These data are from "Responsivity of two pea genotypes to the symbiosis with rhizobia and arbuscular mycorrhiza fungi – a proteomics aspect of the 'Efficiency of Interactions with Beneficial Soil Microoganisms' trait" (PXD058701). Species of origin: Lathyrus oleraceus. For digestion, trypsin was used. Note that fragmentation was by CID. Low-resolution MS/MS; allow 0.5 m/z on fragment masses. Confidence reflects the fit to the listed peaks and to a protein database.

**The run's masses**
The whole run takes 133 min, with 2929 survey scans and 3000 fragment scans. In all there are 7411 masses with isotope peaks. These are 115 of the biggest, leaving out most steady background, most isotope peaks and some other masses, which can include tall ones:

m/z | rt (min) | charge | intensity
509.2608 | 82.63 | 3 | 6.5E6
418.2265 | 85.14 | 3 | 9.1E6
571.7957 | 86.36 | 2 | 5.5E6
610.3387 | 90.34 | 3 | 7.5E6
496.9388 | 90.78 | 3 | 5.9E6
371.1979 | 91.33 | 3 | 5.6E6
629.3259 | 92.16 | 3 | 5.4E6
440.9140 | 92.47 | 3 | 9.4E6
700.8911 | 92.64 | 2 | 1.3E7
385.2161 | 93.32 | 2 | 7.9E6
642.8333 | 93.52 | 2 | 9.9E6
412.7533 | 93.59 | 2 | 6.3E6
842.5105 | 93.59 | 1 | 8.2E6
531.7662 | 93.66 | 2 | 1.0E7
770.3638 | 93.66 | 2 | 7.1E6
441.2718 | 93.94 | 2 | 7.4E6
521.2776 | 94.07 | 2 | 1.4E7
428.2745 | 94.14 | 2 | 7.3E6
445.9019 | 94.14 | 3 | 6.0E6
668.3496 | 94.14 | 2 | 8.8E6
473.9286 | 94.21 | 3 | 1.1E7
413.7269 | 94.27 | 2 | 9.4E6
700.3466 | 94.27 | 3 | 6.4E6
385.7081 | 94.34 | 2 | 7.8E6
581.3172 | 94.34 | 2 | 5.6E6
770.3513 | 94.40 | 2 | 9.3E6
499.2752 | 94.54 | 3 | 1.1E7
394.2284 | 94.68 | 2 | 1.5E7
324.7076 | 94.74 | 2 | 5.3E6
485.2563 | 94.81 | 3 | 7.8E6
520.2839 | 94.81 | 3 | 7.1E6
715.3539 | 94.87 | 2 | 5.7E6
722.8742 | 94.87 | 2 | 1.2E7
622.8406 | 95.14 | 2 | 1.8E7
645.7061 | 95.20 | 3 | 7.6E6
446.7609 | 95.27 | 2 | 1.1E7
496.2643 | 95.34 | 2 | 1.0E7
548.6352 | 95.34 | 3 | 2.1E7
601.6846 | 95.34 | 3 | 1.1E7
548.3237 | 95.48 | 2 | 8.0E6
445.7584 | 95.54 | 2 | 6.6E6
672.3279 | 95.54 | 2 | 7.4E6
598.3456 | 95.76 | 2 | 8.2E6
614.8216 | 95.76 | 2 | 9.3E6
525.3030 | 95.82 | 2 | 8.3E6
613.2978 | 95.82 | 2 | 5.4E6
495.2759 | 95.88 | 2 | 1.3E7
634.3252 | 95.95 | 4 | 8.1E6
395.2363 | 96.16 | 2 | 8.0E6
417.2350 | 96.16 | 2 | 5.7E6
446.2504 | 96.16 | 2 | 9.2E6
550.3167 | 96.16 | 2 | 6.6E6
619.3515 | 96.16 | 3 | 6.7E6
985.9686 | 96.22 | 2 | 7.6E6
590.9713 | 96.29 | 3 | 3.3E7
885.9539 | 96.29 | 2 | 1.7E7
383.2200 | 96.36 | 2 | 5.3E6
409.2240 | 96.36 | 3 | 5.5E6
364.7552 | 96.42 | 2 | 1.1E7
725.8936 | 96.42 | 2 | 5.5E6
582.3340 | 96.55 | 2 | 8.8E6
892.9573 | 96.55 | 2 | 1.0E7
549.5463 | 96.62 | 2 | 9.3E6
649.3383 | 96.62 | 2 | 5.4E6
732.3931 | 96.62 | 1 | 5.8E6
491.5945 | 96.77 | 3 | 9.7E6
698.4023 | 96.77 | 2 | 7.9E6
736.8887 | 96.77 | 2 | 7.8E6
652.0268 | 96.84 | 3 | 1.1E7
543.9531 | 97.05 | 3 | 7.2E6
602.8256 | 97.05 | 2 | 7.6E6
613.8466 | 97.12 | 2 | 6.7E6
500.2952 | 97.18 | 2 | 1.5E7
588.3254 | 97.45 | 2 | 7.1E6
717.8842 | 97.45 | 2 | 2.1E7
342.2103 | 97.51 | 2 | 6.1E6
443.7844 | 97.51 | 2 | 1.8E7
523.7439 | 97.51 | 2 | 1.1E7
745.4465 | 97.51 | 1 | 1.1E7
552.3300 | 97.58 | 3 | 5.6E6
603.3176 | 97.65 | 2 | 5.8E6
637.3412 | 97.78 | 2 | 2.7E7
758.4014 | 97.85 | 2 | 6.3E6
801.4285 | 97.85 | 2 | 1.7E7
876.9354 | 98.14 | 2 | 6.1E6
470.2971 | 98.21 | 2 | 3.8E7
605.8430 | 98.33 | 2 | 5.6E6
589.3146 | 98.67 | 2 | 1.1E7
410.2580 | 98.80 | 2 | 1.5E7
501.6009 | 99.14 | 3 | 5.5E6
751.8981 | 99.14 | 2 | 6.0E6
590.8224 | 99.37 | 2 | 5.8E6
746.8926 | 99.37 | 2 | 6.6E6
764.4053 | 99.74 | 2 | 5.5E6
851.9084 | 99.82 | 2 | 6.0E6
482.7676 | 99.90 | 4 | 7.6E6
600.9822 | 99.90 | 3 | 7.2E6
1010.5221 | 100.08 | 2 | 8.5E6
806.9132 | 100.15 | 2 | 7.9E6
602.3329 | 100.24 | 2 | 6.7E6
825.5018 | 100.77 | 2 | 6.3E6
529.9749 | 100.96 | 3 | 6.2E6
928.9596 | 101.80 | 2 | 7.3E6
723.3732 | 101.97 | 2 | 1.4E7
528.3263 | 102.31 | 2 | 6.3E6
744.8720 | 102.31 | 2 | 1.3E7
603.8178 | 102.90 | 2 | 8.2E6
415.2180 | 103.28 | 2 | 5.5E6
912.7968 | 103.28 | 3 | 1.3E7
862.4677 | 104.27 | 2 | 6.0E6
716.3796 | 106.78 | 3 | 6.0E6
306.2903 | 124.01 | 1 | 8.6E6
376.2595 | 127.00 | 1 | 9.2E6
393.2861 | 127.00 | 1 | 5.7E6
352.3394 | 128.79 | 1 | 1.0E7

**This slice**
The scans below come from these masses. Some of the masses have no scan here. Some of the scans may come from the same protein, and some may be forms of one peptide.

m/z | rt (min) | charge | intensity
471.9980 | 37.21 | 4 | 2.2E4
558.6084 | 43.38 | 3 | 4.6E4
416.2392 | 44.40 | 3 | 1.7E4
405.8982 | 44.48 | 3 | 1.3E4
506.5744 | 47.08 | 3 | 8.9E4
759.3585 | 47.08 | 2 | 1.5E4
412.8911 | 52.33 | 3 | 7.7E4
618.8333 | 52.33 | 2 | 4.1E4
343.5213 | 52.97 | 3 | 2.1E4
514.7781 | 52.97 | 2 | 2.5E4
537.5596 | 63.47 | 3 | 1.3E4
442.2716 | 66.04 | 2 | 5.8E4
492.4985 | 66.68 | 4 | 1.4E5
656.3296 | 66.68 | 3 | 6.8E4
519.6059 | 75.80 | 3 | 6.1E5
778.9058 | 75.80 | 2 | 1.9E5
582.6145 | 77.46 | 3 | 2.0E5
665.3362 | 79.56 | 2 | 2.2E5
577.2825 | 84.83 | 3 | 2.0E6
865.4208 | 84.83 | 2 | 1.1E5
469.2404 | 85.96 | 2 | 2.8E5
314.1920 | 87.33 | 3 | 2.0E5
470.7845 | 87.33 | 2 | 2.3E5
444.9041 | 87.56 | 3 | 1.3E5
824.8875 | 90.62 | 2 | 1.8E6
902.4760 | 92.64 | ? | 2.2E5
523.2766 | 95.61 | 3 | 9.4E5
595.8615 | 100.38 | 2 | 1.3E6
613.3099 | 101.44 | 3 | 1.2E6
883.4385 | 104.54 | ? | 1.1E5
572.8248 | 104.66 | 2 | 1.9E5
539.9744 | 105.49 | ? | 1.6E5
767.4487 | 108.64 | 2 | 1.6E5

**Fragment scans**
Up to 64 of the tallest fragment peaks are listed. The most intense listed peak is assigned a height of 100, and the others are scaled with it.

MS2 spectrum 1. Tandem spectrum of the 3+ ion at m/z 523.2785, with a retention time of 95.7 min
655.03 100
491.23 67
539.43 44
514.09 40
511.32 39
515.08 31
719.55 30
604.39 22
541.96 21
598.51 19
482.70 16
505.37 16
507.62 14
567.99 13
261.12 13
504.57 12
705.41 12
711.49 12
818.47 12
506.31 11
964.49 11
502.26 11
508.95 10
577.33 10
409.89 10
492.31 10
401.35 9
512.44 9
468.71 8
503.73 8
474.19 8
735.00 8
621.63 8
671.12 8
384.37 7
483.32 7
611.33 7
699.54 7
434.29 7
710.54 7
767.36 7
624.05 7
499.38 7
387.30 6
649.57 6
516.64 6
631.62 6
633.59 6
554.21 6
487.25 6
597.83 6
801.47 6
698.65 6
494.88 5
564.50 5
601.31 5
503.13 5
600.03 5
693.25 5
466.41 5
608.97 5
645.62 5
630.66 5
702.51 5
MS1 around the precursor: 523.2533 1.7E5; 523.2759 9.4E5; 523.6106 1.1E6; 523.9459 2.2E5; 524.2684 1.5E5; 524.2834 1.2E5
Rank 1: MREIAEAYLGSTVK (confidence 99%)
Peak annotations:
384.37  y7++
401.35  b7++
434.29  y4
482.70  b8++
491.23  y5
492.31  y5 isotope
502.26  a4
539.43  b9++
567.99  b10++
601.31  b5
604.39  y6
611.33  b11++
711.49  b13++
767.36  y7
801.47  b7
964.49  b8

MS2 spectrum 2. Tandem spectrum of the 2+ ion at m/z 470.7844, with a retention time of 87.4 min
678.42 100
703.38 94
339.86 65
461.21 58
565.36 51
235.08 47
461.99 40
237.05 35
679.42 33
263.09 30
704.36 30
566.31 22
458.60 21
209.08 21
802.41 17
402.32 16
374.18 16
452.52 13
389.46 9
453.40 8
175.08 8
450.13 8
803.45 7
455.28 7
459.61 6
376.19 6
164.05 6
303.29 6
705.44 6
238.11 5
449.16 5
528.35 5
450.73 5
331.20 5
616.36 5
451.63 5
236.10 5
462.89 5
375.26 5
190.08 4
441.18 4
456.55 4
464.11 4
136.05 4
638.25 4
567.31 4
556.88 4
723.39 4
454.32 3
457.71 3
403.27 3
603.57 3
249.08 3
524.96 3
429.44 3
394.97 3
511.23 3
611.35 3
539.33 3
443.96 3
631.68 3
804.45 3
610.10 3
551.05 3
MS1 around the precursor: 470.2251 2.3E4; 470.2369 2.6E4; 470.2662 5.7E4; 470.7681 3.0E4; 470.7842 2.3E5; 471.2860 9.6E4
Rank 1: YVIYVKR (confidence 99%)
Peak annotations:
175.08  y1
235.08  a2
263.09  b2
303.29  y2
339.86  y5++
376.19  b3
389.46  y6++
402.32  y3
403.27  y3 isotope
539.33  b4
565.36  y4
566.31  y4 isotope
678.42  y5
679.42  y5 isotope

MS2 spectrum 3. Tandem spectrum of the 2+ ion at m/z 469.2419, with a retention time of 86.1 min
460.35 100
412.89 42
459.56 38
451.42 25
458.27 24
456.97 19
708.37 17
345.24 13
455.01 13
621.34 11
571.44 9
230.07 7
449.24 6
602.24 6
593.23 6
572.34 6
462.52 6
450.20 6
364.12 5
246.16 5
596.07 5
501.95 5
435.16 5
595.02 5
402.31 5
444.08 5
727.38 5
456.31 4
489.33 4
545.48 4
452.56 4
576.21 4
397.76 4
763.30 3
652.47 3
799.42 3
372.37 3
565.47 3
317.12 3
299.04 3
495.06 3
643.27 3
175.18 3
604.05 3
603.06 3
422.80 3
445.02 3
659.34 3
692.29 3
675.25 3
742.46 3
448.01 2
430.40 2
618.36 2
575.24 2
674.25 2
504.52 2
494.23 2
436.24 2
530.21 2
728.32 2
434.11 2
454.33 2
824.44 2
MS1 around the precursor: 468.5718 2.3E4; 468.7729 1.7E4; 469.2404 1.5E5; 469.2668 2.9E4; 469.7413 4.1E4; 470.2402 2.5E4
Rank 1: DNSYIVAR (confidence 99%)
Peak annotations:
175.18  y1
230.07  b2
246.16  y2
299.04  b3-H2O
317.12  b3
345.24  y3
458.27  y4
460.35  p-H2O++
575.24  b5-H2O
576.21  b5-NH3
593.23  b5
621.34  y5
674.25  b6-H2O
675.25  b6-NH3
692.29  b6
708.37  y6
763.30  b7

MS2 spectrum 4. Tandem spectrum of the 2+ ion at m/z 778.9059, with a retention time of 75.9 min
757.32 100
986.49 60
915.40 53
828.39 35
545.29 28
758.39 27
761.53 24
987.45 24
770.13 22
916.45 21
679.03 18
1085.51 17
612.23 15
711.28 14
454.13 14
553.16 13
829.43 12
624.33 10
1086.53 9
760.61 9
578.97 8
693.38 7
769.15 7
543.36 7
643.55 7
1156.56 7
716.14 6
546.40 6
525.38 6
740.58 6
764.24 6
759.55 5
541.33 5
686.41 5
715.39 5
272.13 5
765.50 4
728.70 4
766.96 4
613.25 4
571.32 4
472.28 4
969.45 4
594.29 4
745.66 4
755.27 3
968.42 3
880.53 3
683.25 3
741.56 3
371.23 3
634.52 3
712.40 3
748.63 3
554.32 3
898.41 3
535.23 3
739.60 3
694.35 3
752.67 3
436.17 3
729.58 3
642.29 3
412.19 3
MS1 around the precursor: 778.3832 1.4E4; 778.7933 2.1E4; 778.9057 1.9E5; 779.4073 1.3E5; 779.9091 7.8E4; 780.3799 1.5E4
Rank 1: TVAEAVASAPDNGKAR (confidence 99%)
Peak annotations:
272.13  b3
454.13  b5-H2O
472.28  b5
545.29  y5
546.40  y5 isotope
553.16  b6-H2O
554.32  b6-H2O isotope
571.32  b6
578.97  y12++
624.33  b7-H2O
679.03  y14++
711.28  b8-H2O
712.40  b8-H2O isotope
757.32  y7
758.39  y7 isotope
770.13  p-H2O++
828.39  y8
829.43  y8 isotope
898.41  y9-NH3
915.40  y9
916.45  y9 isotope
968.42  y10-H2O
969.45  y10-NH3
986.49  y10
987.45  y10 isotope
1085.51  y11
1086.53  y11 isotope
1156.56  y12

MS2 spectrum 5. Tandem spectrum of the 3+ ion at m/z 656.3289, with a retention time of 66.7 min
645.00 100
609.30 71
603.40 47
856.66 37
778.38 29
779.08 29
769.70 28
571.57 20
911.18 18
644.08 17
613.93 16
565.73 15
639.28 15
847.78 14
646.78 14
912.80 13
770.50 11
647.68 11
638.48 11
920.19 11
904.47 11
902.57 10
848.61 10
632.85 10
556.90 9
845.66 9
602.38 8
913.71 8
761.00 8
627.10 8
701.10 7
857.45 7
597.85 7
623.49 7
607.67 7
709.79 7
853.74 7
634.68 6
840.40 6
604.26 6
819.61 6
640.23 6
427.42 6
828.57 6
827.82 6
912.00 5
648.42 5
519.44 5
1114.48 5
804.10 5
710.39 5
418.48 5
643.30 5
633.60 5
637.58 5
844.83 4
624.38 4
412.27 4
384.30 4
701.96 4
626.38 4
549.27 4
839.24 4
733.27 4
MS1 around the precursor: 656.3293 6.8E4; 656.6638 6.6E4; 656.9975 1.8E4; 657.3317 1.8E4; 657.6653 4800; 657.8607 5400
Rank 1: AALGVHDSAYENHNKVNK (confidence 99%)
Peak annotations:
412.27  b5
549.27  b6
571.57  y15+++
602.38  y5
609.30  y10++ or y16+++
632.85  y17+++
709.79  y12++
778.38  y13++
856.66  y15++
911.18  b17++
912.80  y16++
1114.48  b11

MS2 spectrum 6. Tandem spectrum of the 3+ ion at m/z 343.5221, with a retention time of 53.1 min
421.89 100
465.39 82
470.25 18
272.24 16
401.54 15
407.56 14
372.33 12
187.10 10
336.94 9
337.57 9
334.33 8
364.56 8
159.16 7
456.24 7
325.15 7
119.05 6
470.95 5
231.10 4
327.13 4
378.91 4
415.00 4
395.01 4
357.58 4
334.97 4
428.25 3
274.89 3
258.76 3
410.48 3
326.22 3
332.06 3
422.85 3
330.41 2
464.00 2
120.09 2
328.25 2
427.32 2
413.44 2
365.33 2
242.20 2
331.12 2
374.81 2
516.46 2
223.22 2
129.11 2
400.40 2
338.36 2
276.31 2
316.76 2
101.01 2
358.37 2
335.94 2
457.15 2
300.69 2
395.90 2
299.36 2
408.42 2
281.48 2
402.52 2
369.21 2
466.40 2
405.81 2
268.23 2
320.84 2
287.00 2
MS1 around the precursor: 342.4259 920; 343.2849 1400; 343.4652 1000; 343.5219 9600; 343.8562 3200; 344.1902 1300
Rank 1: VSVAEDRPR (confidence 99%)
Peak annotations:
159.16  a2
187.10  b2
272.24  y2
336.94  y5++
337.57  p-H2O+++
372.33  y6++
421.89  y7++
428.25  y3
465.39  y8++

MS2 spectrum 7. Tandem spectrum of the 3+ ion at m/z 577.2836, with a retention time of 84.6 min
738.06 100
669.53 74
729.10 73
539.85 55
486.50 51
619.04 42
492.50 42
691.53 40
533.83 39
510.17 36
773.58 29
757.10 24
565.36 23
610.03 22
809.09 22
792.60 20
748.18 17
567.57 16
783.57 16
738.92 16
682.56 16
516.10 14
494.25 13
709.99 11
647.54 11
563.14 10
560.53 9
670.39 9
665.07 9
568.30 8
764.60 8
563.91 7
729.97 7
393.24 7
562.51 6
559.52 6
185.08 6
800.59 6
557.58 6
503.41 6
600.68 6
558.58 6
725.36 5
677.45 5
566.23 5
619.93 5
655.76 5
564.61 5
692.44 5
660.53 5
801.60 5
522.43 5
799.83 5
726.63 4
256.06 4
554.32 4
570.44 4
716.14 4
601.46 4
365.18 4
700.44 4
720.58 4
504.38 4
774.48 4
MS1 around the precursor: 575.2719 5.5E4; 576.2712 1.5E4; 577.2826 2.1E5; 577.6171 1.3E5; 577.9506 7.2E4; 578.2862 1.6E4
Rank 1: [Acetyl]-AAAHTPREENVYMAK (confidence 99%)
Peak annotations:
185.08  b2
256.06  b3
393.24  b4
492.50  y8++ or y12+++
494.25  b5 or y4-H2O
503.41  b9++
516.10  y13+++
539.85  y14+++
560.53  b10++
570.44  y9++
610.03  b11++ or y10-H2O++
619.04  y10++
669.53  y11++
682.56  b12-H2O++
691.53  b12++
725.36  y6
738.06  y12++
757.10  b13++
773.58  y13++
783.57  b14-H2O++
792.60  b14++
809.09  y14++

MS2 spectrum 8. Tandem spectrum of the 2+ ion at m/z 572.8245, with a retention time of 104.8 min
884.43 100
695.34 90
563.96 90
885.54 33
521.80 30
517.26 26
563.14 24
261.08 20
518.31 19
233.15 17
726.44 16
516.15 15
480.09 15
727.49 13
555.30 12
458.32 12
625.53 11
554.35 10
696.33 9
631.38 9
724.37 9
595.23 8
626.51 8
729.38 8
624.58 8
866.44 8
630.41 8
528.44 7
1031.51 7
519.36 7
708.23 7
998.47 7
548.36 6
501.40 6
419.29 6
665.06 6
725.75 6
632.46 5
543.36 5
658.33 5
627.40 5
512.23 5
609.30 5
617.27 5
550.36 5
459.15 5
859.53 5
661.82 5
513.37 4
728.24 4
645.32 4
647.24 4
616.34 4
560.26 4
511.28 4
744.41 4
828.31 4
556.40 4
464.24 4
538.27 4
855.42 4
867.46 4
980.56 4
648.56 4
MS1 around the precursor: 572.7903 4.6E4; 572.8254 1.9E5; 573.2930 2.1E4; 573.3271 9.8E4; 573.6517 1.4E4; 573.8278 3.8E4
Rank 1: IFGTFVSFVK (confidence 95%)
Peak annotations:
233.15  a2
261.08  b2
419.29  b4
480.09  y4
516.15  y9++
538.27  a5
548.36  b5-H2O
563.96  p-H2O++
647.24  b6-H2O
724.37  a7
726.44  y6
866.44  y8-H2O
884.43  y8
885.54  y8 isotope
980.56  b9-H2O
998.47  b9
1031.51  y9

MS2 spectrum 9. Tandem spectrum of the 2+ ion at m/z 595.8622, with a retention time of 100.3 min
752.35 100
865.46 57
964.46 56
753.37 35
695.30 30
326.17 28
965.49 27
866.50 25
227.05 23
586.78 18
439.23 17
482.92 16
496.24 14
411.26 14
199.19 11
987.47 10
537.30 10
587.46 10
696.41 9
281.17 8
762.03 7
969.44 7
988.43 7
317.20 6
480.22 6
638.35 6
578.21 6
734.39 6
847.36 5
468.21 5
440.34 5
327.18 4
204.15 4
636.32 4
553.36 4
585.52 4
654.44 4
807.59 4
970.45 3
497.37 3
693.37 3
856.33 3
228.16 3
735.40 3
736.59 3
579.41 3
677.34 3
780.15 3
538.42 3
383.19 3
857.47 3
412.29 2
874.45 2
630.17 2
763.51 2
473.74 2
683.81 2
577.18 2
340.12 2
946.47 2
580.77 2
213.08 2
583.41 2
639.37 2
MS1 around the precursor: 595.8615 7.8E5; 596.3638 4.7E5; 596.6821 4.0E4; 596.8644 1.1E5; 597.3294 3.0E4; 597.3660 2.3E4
Rank 1: ILVLGGTGYLGK (confidence 99%)
Peak annotations:
199.19  a2
204.15  y2
227.05  b2
317.20  y3
326.17  b3
411.26  a4
439.23  b4
440.34  b4 isotope
468.21  a5
480.22  y4
482.92  y10++
496.24  b5
497.37  b5 isotope
537.30  y5
538.42  y5 isotope
553.36  b6
586.78  p-H2O++
636.32  b7-H2O
638.35  y6
639.37  y6 isotope
654.44  b7
677.34  y7-H2O
693.37  b8-H2O
695.30  y7
696.41  y7 isotope
734.39  y8-H2O
735.40  y8-H2O isotope
752.35  y8
753.37  y8 isotope
847.36  y9-H2O
865.46  y9
866.50  y9 isotope
874.45  b9
946.47  y10-H2O
964.46  y10
965.49  y10 isotope
969.44  b10-H2O
970.45  b10-H2O isotope
987.47  b10
988.43  b10 isotope

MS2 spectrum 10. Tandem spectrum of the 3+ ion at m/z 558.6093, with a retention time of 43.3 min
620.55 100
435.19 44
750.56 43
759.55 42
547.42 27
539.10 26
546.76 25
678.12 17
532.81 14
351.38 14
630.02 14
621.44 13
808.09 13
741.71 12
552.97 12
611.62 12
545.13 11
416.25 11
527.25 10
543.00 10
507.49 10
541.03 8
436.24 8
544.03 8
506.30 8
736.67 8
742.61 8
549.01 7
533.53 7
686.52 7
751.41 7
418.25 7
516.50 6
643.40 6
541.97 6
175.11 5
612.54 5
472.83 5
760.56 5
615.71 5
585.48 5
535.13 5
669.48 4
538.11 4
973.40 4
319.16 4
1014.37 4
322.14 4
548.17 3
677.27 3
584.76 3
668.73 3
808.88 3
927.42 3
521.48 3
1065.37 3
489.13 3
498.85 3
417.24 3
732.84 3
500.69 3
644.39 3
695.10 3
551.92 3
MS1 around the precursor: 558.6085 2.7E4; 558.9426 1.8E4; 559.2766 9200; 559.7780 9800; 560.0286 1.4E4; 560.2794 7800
Rank 1: RYDAHSGGEREIQR (confidence 99%)
Peak annotations:
175.11  y1
351.38  y5++
416.25  y3
418.25  b3-NH3
435.19  b3
436.24  b3 isotope
472.83  y8++
506.30  b4
507.49  y9-H2O++
516.50  y9++
527.25  y4-H2O
545.13  y4
552.97  p-H2O+++
584.76  y10++
620.55  y11++
630.02  b11++
643.40  b5
644.39  b5 isotope
678.12  y12++
686.52  b12++
741.71  b13-H2O++ or b13-NH3++
750.56  b13++
759.55  y13++
973.40  b9

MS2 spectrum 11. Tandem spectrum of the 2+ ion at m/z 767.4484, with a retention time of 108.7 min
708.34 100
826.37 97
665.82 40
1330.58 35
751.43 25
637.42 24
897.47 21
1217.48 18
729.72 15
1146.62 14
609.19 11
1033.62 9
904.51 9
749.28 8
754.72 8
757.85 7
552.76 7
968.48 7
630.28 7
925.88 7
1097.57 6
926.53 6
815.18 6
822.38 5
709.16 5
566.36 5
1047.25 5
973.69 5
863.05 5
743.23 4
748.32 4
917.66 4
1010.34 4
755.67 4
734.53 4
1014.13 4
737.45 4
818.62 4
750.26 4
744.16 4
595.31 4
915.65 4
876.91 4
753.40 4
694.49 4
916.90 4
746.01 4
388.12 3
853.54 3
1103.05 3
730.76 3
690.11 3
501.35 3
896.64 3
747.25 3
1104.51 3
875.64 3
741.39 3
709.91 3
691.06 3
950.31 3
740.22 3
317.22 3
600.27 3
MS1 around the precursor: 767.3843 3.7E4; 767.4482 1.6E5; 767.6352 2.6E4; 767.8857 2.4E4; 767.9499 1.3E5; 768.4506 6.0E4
Rank 1: IIPLEAAPVELAIQG (confidence 99%)
Peak annotations:
317.22  y3
388.12  y4
501.35  y5
566.36  b5
630.28  y6
637.42  b6
708.34  b7
709.16  b7 isotope
826.37  y8
897.47  y9
904.51  b9
968.48  y10
1033.62  b10
1097.57  y11
1146.62  b11
1217.48  b12
1330.58  b13

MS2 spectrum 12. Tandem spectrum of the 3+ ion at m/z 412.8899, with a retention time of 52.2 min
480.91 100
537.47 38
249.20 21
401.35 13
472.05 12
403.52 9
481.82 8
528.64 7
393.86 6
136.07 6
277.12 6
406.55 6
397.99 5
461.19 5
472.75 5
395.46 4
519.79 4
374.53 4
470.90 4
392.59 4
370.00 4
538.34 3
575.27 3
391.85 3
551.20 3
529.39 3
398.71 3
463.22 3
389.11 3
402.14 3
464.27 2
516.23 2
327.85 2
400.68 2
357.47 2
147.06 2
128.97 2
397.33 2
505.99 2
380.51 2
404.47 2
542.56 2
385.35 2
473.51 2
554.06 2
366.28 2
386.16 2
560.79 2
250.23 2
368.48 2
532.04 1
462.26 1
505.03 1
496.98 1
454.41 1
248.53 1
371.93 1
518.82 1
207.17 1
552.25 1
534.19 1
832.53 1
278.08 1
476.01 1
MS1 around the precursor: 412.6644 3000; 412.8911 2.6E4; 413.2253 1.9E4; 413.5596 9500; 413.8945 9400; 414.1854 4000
Rank 1: YLKEQNSNIK (confidence 99%)
Peak annotations:
147.06  y1
249.20  a2
277.12  b2
461.19  y4
462.26  y4 isotope
472.05  y8-H2O++ or y8-NH3++
480.91  y8++
516.23  b4-H2O
537.47  y9++
575.27  y5

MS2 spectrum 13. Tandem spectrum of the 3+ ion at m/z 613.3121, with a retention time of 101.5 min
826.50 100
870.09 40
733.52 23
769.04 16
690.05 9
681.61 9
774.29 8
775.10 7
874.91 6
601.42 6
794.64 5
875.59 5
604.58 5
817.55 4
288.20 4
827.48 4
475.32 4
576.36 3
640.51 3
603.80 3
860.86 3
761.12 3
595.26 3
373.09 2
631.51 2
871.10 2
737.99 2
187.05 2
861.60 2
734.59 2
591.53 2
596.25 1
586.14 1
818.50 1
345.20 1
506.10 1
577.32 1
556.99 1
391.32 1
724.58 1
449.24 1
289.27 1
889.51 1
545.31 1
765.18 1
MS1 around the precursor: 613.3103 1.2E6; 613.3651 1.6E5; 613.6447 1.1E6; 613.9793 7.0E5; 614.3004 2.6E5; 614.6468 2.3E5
Rank 1: VSDASVQSDMKLWPFK (confidence 99%)
Peak annotations:
373.09  b4
475.32  y7++
576.36  y9++
640.51  y10++
681.61  y11-NH3++
690.05  y11++
733.52  y12++
769.04  y13++
774.29  b8
826.50  y14++
860.86  y15-H2O++
870.09  y15++

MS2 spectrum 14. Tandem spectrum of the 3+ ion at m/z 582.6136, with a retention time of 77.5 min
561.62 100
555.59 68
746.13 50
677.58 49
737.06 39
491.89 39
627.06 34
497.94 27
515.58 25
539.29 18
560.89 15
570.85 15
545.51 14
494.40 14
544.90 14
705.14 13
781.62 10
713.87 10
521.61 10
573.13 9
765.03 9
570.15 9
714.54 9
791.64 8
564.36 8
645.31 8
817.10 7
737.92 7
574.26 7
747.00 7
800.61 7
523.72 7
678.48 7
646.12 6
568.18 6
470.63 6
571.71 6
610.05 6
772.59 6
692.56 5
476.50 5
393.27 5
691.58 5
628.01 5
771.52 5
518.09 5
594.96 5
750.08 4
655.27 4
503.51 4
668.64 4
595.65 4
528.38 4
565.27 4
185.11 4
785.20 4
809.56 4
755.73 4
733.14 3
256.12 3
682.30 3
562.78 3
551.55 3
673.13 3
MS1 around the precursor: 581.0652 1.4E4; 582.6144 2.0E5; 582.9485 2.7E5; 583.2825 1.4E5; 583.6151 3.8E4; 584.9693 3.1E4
Compared with scan 7, this peptide measures about 15.99 Da heavier. Recurring here: that scan's b2, b3 and b4. Shifted by that mass, divided by the ion's charge: that scan's b13++ to 765.03, y10++ to 627.06, y11++ to 677.58, y12++ to 746.13, y13++ to 781.62.
Rank 1: [Acetyl]-AAAHTPREENVYM[Oxidation]AK (confidence 99%)
Peak annotations:
185.11  b2
256.12  b3
393.27  b4
494.40  b5 or b9-H2O++
497.94  y12+++
521.61  y13+++
528.38  y4
627.06  y10++
677.58  y11++
737.06  y12-H2O++
746.13  y12++
765.03  b13++
781.62  y13++

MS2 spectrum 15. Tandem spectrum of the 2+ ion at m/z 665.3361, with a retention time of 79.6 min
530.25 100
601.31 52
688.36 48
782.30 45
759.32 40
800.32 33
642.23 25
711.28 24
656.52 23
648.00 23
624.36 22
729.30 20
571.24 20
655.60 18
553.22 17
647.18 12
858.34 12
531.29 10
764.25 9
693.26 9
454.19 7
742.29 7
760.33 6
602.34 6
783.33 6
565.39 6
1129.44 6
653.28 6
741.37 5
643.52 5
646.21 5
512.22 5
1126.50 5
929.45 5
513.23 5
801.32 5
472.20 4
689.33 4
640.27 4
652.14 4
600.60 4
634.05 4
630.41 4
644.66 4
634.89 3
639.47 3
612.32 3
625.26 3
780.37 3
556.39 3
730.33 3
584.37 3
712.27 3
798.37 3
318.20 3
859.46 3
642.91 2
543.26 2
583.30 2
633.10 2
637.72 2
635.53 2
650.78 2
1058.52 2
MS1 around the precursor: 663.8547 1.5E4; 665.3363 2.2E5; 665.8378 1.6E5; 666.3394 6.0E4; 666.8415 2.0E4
Compared with scan 4, the neutral mass is about 227.14 Da lighter. Recurring here: that scan's b5 and b6. Shifted by that mass: scan 4's y5 to 318.20 (y3 here), y7 to 530.25 (y5 here), y8 to 601.31 (y6 here), y9 to 688.36 (y7 here), y10 to 759.32 (y8 here).
Rank 1: TVAEAVASAPDNGK (confidence 99%)
Peak annotations:
318.20  y3
454.19  b5-H2O
472.20  b5
512.22  y5-H2O
530.25  y5
531.29  y5 isotope
543.26  a6
553.22  b6-H2O
571.24  b6
583.30  y6-H2O
601.31  y6
602.34  y6 isotope
624.36  b7-H2O
625.26  b7-H2O isotope
642.23  b7
656.52  p-H2O++
688.36  y7
689.33  y7 isotope
711.28  b8-H2O
712.27  b8-H2O isotope
729.30  b8
730.33  b8 isotope
741.37  y8-H2O
742.29  y8-NH3
759.32  y8
760.33  y8 isotope
782.30  b9-H2O
783.33  b9-H2O isotope
800.32  b9
801.32  b9 isotope
858.34  y9
859.46  y9 isotope
929.45  y10
1058.52  y11
1126.50  b12
1129.44  y12

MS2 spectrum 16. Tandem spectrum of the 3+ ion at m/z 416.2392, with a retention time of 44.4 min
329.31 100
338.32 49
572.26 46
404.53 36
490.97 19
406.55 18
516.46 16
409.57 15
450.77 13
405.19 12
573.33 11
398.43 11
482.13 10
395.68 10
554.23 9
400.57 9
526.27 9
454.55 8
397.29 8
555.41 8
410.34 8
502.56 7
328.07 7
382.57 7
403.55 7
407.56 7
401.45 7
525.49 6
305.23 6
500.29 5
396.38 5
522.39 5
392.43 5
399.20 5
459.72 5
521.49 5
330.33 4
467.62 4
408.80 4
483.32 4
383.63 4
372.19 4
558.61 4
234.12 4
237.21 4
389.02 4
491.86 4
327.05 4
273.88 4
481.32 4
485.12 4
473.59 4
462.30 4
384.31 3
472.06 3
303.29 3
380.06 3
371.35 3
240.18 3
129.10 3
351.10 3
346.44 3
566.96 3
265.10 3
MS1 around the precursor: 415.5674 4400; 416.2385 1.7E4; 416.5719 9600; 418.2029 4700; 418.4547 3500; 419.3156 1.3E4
Rank 1: NTIKDEKIASK (confidence 65%) / NTLKDEKIASK (confidence 30%)
Leucine and isoleucine cannot be told apart here.
Peak annotations (top candidate):
234.12  y2
305.23  y3
329.31  b3
338.32  y6++
395.68  y7++
450.77  y8-H2O++
516.46  y9++
554.23  b5-H2O
572.26  b5
573.33  b5 isotope

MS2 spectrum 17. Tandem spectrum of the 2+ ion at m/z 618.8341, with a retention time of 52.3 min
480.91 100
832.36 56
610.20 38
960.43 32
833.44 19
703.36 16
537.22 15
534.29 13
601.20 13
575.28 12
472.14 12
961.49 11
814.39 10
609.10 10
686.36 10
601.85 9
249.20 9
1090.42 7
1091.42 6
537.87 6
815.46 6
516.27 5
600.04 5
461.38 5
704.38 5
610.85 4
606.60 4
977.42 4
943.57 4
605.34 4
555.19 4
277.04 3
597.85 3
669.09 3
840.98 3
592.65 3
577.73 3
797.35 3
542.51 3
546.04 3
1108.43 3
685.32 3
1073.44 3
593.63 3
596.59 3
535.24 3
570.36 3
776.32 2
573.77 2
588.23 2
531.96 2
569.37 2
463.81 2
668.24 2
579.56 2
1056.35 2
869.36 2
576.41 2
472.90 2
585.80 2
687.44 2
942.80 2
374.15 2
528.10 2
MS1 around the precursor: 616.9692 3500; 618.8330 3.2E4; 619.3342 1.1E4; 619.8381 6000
The same neutral mass as scan 12, in a different charge state and at about the same time. Recurring here: scan 12's b2, y4, y5 and y8++.
Rank 1: YLKEQNSNIK (confidence 99%)
Peak annotations:
249.20  a2
277.04  b2
374.15  y3
461.38  y4
480.91  y8++
516.27  b4-H2O
534.29  b4
535.24  b4 isotope
575.28  y5
576.41  y5 isotope
610.20  p-H2O++
685.32  y6-H2O
686.36  y6-NH3
687.44  y6-NH3 isotope
703.36  y6
704.38  y6 isotope
776.32  b6
814.39  y7-H2O
832.36  y7
833.44  y7 isotope
960.43  y8
961.49  y8 isotope
977.42  b8

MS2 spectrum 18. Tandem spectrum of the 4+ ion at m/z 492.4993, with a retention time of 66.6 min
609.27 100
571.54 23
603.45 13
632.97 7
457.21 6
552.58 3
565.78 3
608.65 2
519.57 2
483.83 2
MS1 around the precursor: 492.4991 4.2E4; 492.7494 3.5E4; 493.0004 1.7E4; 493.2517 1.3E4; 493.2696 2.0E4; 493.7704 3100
Rank 1: AALGVHDSAYENHNKVNK (confidence 90%)
Peak annotations:
552.58  y14+++
571.54  y15+++
603.45  y16-NH3+++ or y16-H2O+++
609.27  y10++ or y16+++
632.97  y17+++

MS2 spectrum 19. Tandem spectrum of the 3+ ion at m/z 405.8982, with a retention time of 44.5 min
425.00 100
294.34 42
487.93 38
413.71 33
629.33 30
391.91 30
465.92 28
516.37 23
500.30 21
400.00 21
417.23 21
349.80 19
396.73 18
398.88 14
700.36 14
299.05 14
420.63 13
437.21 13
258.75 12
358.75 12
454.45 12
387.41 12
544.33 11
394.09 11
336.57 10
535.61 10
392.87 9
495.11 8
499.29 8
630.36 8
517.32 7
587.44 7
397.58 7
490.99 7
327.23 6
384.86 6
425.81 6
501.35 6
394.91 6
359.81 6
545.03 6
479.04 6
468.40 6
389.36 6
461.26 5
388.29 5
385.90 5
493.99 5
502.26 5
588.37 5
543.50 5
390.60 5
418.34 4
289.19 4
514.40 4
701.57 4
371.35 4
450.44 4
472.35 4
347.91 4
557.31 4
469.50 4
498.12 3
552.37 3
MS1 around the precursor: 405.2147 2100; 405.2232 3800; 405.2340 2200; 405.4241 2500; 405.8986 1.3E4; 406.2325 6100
Rank 1: RLTEEAVNRK (confidence 85%)
Peak annotations:
258.75  y4++
294.34  y5++
358.75  y6++
417.23  y3
418.34  y3 isotope
500.30  b4
501.35  b4 isotope
516.37  y4
517.32  y4 isotope
535.61  b9++
587.44  y5
629.33  b5
630.36  b5 isotope
700.36  b6

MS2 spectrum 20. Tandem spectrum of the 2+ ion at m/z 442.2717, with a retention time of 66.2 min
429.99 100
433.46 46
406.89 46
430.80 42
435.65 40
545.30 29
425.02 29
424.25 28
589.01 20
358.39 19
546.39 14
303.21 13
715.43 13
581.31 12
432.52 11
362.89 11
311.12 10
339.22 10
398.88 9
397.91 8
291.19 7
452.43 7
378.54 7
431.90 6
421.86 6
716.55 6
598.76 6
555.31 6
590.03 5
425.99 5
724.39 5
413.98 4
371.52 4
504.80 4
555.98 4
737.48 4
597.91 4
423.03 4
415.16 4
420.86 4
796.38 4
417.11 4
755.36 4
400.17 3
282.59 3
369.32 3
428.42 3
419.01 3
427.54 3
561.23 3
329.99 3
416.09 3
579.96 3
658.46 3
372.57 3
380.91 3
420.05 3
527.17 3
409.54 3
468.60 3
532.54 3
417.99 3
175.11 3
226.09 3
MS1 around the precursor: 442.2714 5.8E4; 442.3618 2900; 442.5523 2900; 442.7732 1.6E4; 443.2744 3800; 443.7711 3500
Rank 1: APGIIERK (confidence 99%)
Peak annotations:
226.09  b3
303.21  y2
339.22  b4
358.39  y6++
406.89  y7++
424.25  a5
433.46  p-H2O++
545.30  y4
546.39  y4 isotope
581.31  b6
658.46  y5
715.43  y6
716.55  y6 isotope
737.48  b7

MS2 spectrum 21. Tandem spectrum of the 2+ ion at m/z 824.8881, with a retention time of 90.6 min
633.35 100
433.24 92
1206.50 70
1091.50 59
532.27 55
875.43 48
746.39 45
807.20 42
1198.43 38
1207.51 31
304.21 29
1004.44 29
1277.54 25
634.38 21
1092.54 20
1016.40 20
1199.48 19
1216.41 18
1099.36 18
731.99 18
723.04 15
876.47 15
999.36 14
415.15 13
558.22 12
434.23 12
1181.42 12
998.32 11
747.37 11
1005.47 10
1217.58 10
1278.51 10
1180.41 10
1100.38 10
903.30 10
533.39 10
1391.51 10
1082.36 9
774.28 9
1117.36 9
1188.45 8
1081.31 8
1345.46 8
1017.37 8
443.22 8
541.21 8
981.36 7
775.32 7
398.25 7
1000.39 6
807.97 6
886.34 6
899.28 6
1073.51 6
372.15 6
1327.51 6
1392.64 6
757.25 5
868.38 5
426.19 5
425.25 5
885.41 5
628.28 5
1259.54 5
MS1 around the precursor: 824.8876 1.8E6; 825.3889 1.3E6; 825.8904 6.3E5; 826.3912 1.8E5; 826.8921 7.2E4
Rank 1: VSANADSEELTVEER (confidence 99%)
Peak annotations:
304.21  y2
372.15  b4
415.15  y3-H2O or a5
425.25  b5-H2O
426.19  b5-NH3
433.24  y3
434.23  y3 isotope
443.22  b5
532.27  y4
533.39  y4 isotope
541.21  b6-NH3
558.22  b6
628.28  b7-NH3
633.35  y5
634.38  y5 isotope
723.04  y13-H2O++
731.99  y13++
746.39  y6
747.37  y6 isotope
757.25  b8-NH3
774.28  b8
875.43  y7
876.47  y7 isotope
885.41  b9-H2O
886.34  b9-NH3
903.30  b9
999.36  b10-NH3
1000.39  b10-NH3 isotope
1004.44  y8
1005.47  y8 isotope
1016.40  b10
1017.37  b10 isotope
1073.51  y9-H2O
1091.50  y9
1092.54  y9 isotope
1117.36  b11
1206.50  y10
1207.51  y10 isotope
1216.41  b12
1217.58  b12 isotope
1259.54  y11-H2O
1277.54  y11
1278.51  y11 isotope
1327.51  b13-H2O
1345.46  b13
1391.51  y12
1392.64  y12 isotope

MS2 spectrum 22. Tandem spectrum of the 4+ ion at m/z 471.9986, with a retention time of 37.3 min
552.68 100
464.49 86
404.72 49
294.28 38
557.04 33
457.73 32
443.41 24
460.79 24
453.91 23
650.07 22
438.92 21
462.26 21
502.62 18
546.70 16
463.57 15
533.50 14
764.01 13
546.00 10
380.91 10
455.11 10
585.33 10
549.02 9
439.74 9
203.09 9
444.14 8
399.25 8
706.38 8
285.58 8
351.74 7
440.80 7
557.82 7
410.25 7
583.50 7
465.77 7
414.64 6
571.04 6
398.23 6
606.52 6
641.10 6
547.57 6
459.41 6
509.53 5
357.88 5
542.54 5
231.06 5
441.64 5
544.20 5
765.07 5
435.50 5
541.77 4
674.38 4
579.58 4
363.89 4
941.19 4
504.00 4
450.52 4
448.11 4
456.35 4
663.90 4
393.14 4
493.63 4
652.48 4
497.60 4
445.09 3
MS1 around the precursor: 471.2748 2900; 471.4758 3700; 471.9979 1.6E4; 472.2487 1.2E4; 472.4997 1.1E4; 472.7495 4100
Rank 1: no confident match

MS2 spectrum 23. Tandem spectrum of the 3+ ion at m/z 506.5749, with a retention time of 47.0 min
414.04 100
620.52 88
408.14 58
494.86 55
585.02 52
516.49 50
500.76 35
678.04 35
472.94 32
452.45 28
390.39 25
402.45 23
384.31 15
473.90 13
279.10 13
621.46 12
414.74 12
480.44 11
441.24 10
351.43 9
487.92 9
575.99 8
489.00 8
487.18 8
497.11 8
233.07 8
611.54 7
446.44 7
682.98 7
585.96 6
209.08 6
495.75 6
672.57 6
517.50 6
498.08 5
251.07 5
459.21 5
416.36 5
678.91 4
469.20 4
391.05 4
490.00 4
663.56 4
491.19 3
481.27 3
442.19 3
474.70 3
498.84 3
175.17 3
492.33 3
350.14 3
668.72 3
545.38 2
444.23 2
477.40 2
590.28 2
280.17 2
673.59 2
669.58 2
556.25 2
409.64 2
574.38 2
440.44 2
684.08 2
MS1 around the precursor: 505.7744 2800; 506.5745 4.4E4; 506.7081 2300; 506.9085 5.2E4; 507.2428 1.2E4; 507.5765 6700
Against scan 10, this peptide measures about 156.10 Da lighter. The peaks in common include that scan's y3, y4, y5++, y8++, y9++, y10++, y11++ and y12++. Shifted by that mass: scan 10's b3 to 279.10 (b2 here), b4 to 350.14 (b3 here).
Rank 1: YDAHSGGEREIQR (confidence 99%)
Peak annotations:
175.17  y1
251.07  a2
279.10  b2
350.14  b3
351.43  y5++
390.39  y10+++
414.04  y11+++
416.36  y3
452.45  y12+++
472.94  y8++
500.76  p-H2O+++
516.49  y9++
545.38  y4
575.99  y10-H2O++
585.02  y10++
620.52  y11++
678.04  y12++

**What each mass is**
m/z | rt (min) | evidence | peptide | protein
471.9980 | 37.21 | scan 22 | unknown | -
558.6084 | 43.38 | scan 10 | RYDAHSGGEREIQR | 26S proteasome regulatory subunit 4 A (A0A9D5AVR9)
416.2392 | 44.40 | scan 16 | NTIKDEKIASK (I or L uncertain) | a variant or close relative of Mediator of RNA polymerase II transcription subunit 37c (A0A9D4XTA7)
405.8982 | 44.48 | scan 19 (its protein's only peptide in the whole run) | RLTEEAVNRK | protein-serine/threonine phosphatase (A0A9D5AN05) (rests on one peptide)
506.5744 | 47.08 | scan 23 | YDAHSGGEREIQR | 26S proteasome regulatory subunit 4 A (A0A9D5AVR9)
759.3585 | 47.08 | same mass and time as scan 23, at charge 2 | YDAHSGGEREIQR | 26S proteasome regulatory subunit 4 A (A0A9D5AVR9)
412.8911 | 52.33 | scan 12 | YLKEQNSNIK | Cysteine synthase (A0A9D5AYL8)
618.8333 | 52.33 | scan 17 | YLKEQNSNIK | Cysteine synthase (A0A9D5AYL8)
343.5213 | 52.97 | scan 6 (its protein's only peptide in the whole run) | VSVAEDRPR | RRM domain-containing protein (A0A9D4WST4) (rests on one peptide)
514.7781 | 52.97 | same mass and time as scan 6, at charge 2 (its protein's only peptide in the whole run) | VSVAEDRPR | RRM domain-containing protein (A0A9D4WST4) (rests on one peptide)
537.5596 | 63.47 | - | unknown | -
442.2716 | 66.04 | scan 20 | APGIIERK | ATPA
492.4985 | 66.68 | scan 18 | AALGVHDSAYENHNKVNK | AS2
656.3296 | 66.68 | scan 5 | AALGVHDSAYENHNKVNK | AS2
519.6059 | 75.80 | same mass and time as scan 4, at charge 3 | TVAEAVASAPDNGKAR | Pectinesterase (A0A9D4Y4D2)
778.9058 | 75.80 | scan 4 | TVAEAVASAPDNGKAR | Pectinesterase (A0A9D4Y4D2)
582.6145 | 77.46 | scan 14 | [Acetyl]-AAAHTPREENVYM[Oxidation]AK | 14-3-3-like protein (P46266)
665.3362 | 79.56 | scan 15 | TVAEAVASAPDNGK | Pectinesterase (A0A9D4Y4D2)
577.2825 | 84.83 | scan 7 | [Acetyl]-AAAHTPREENVYMAK | 14-3-3-like protein (P46266)
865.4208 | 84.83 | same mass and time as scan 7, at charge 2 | [Acetyl]-AAAHTPREENVYMAK | 14-3-3-like protein (P46266)
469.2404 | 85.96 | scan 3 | DNSYIVAR | AS2
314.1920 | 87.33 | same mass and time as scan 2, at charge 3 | YVIYVKR | Pectinesterase (A0A9D4Y4D2)
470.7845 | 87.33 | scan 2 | YVIYVKR | Pectinesterase (A0A9D4Y4D2)
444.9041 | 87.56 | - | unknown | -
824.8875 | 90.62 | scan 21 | VSANADSEELTVEER | 14-3-3-like protein (P46266)
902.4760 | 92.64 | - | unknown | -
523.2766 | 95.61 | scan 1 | MREIAEAYLGSTVK | a variant or close relative of Mediator of RNA polymerase II transcription subunit 37c (A0A9D4XTA7)
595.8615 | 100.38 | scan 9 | ILVLGGTGYLGK | Phenylcoumaran benzylic ether reductase Betv6 (A0A9D5BCX8)
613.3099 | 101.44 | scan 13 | VSDASVQSDMKLWPFK | Mediator of RNA polymerase II transcription subunit 37c (A0A9D4XTA7)
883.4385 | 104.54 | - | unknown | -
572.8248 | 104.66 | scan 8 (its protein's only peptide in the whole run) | IFGTFVSFVK | Glutathione S-transferase dhar2 (A0A9D5AZW0) (rests on one peptide)
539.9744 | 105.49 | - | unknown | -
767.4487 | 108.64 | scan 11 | IIPLEAAPVELAIQG | AS2

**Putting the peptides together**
- Scans 1, 13 and 16: 3 peptides of Mediator of RNA polymerase II transcription subunit 37c (KIW84_031828, A0A9D4XTA7) or of its close relatives.
- Scans 2, 4 and 15: 3 peptides of Pectinesterase (KIW84_034799, A0A9D4Y4D2). These scans cover residues 254-276 of its 558 residues.
- Scans 3, 5, 11 and 18: 3 peptides of Asparagine synthetase, root [glutamine-hydrolyzing] (AS2, P19252). These scans cover residues 130-137, 545-562 and 569-583 of its 583 residues.
- Scans 7, 14 and 21: 2 peptides of 14-3-3-like protein (P46266). These scans cover residues 2-16 and 34-48 of its 260 residues.
- Scans 10 and 23: 2 peptides of 26S proteasome regulatory subunit 4 A (KIW84_031837, A0A9D5AVR9). These scans cover residues 300-313 of its 446 residues.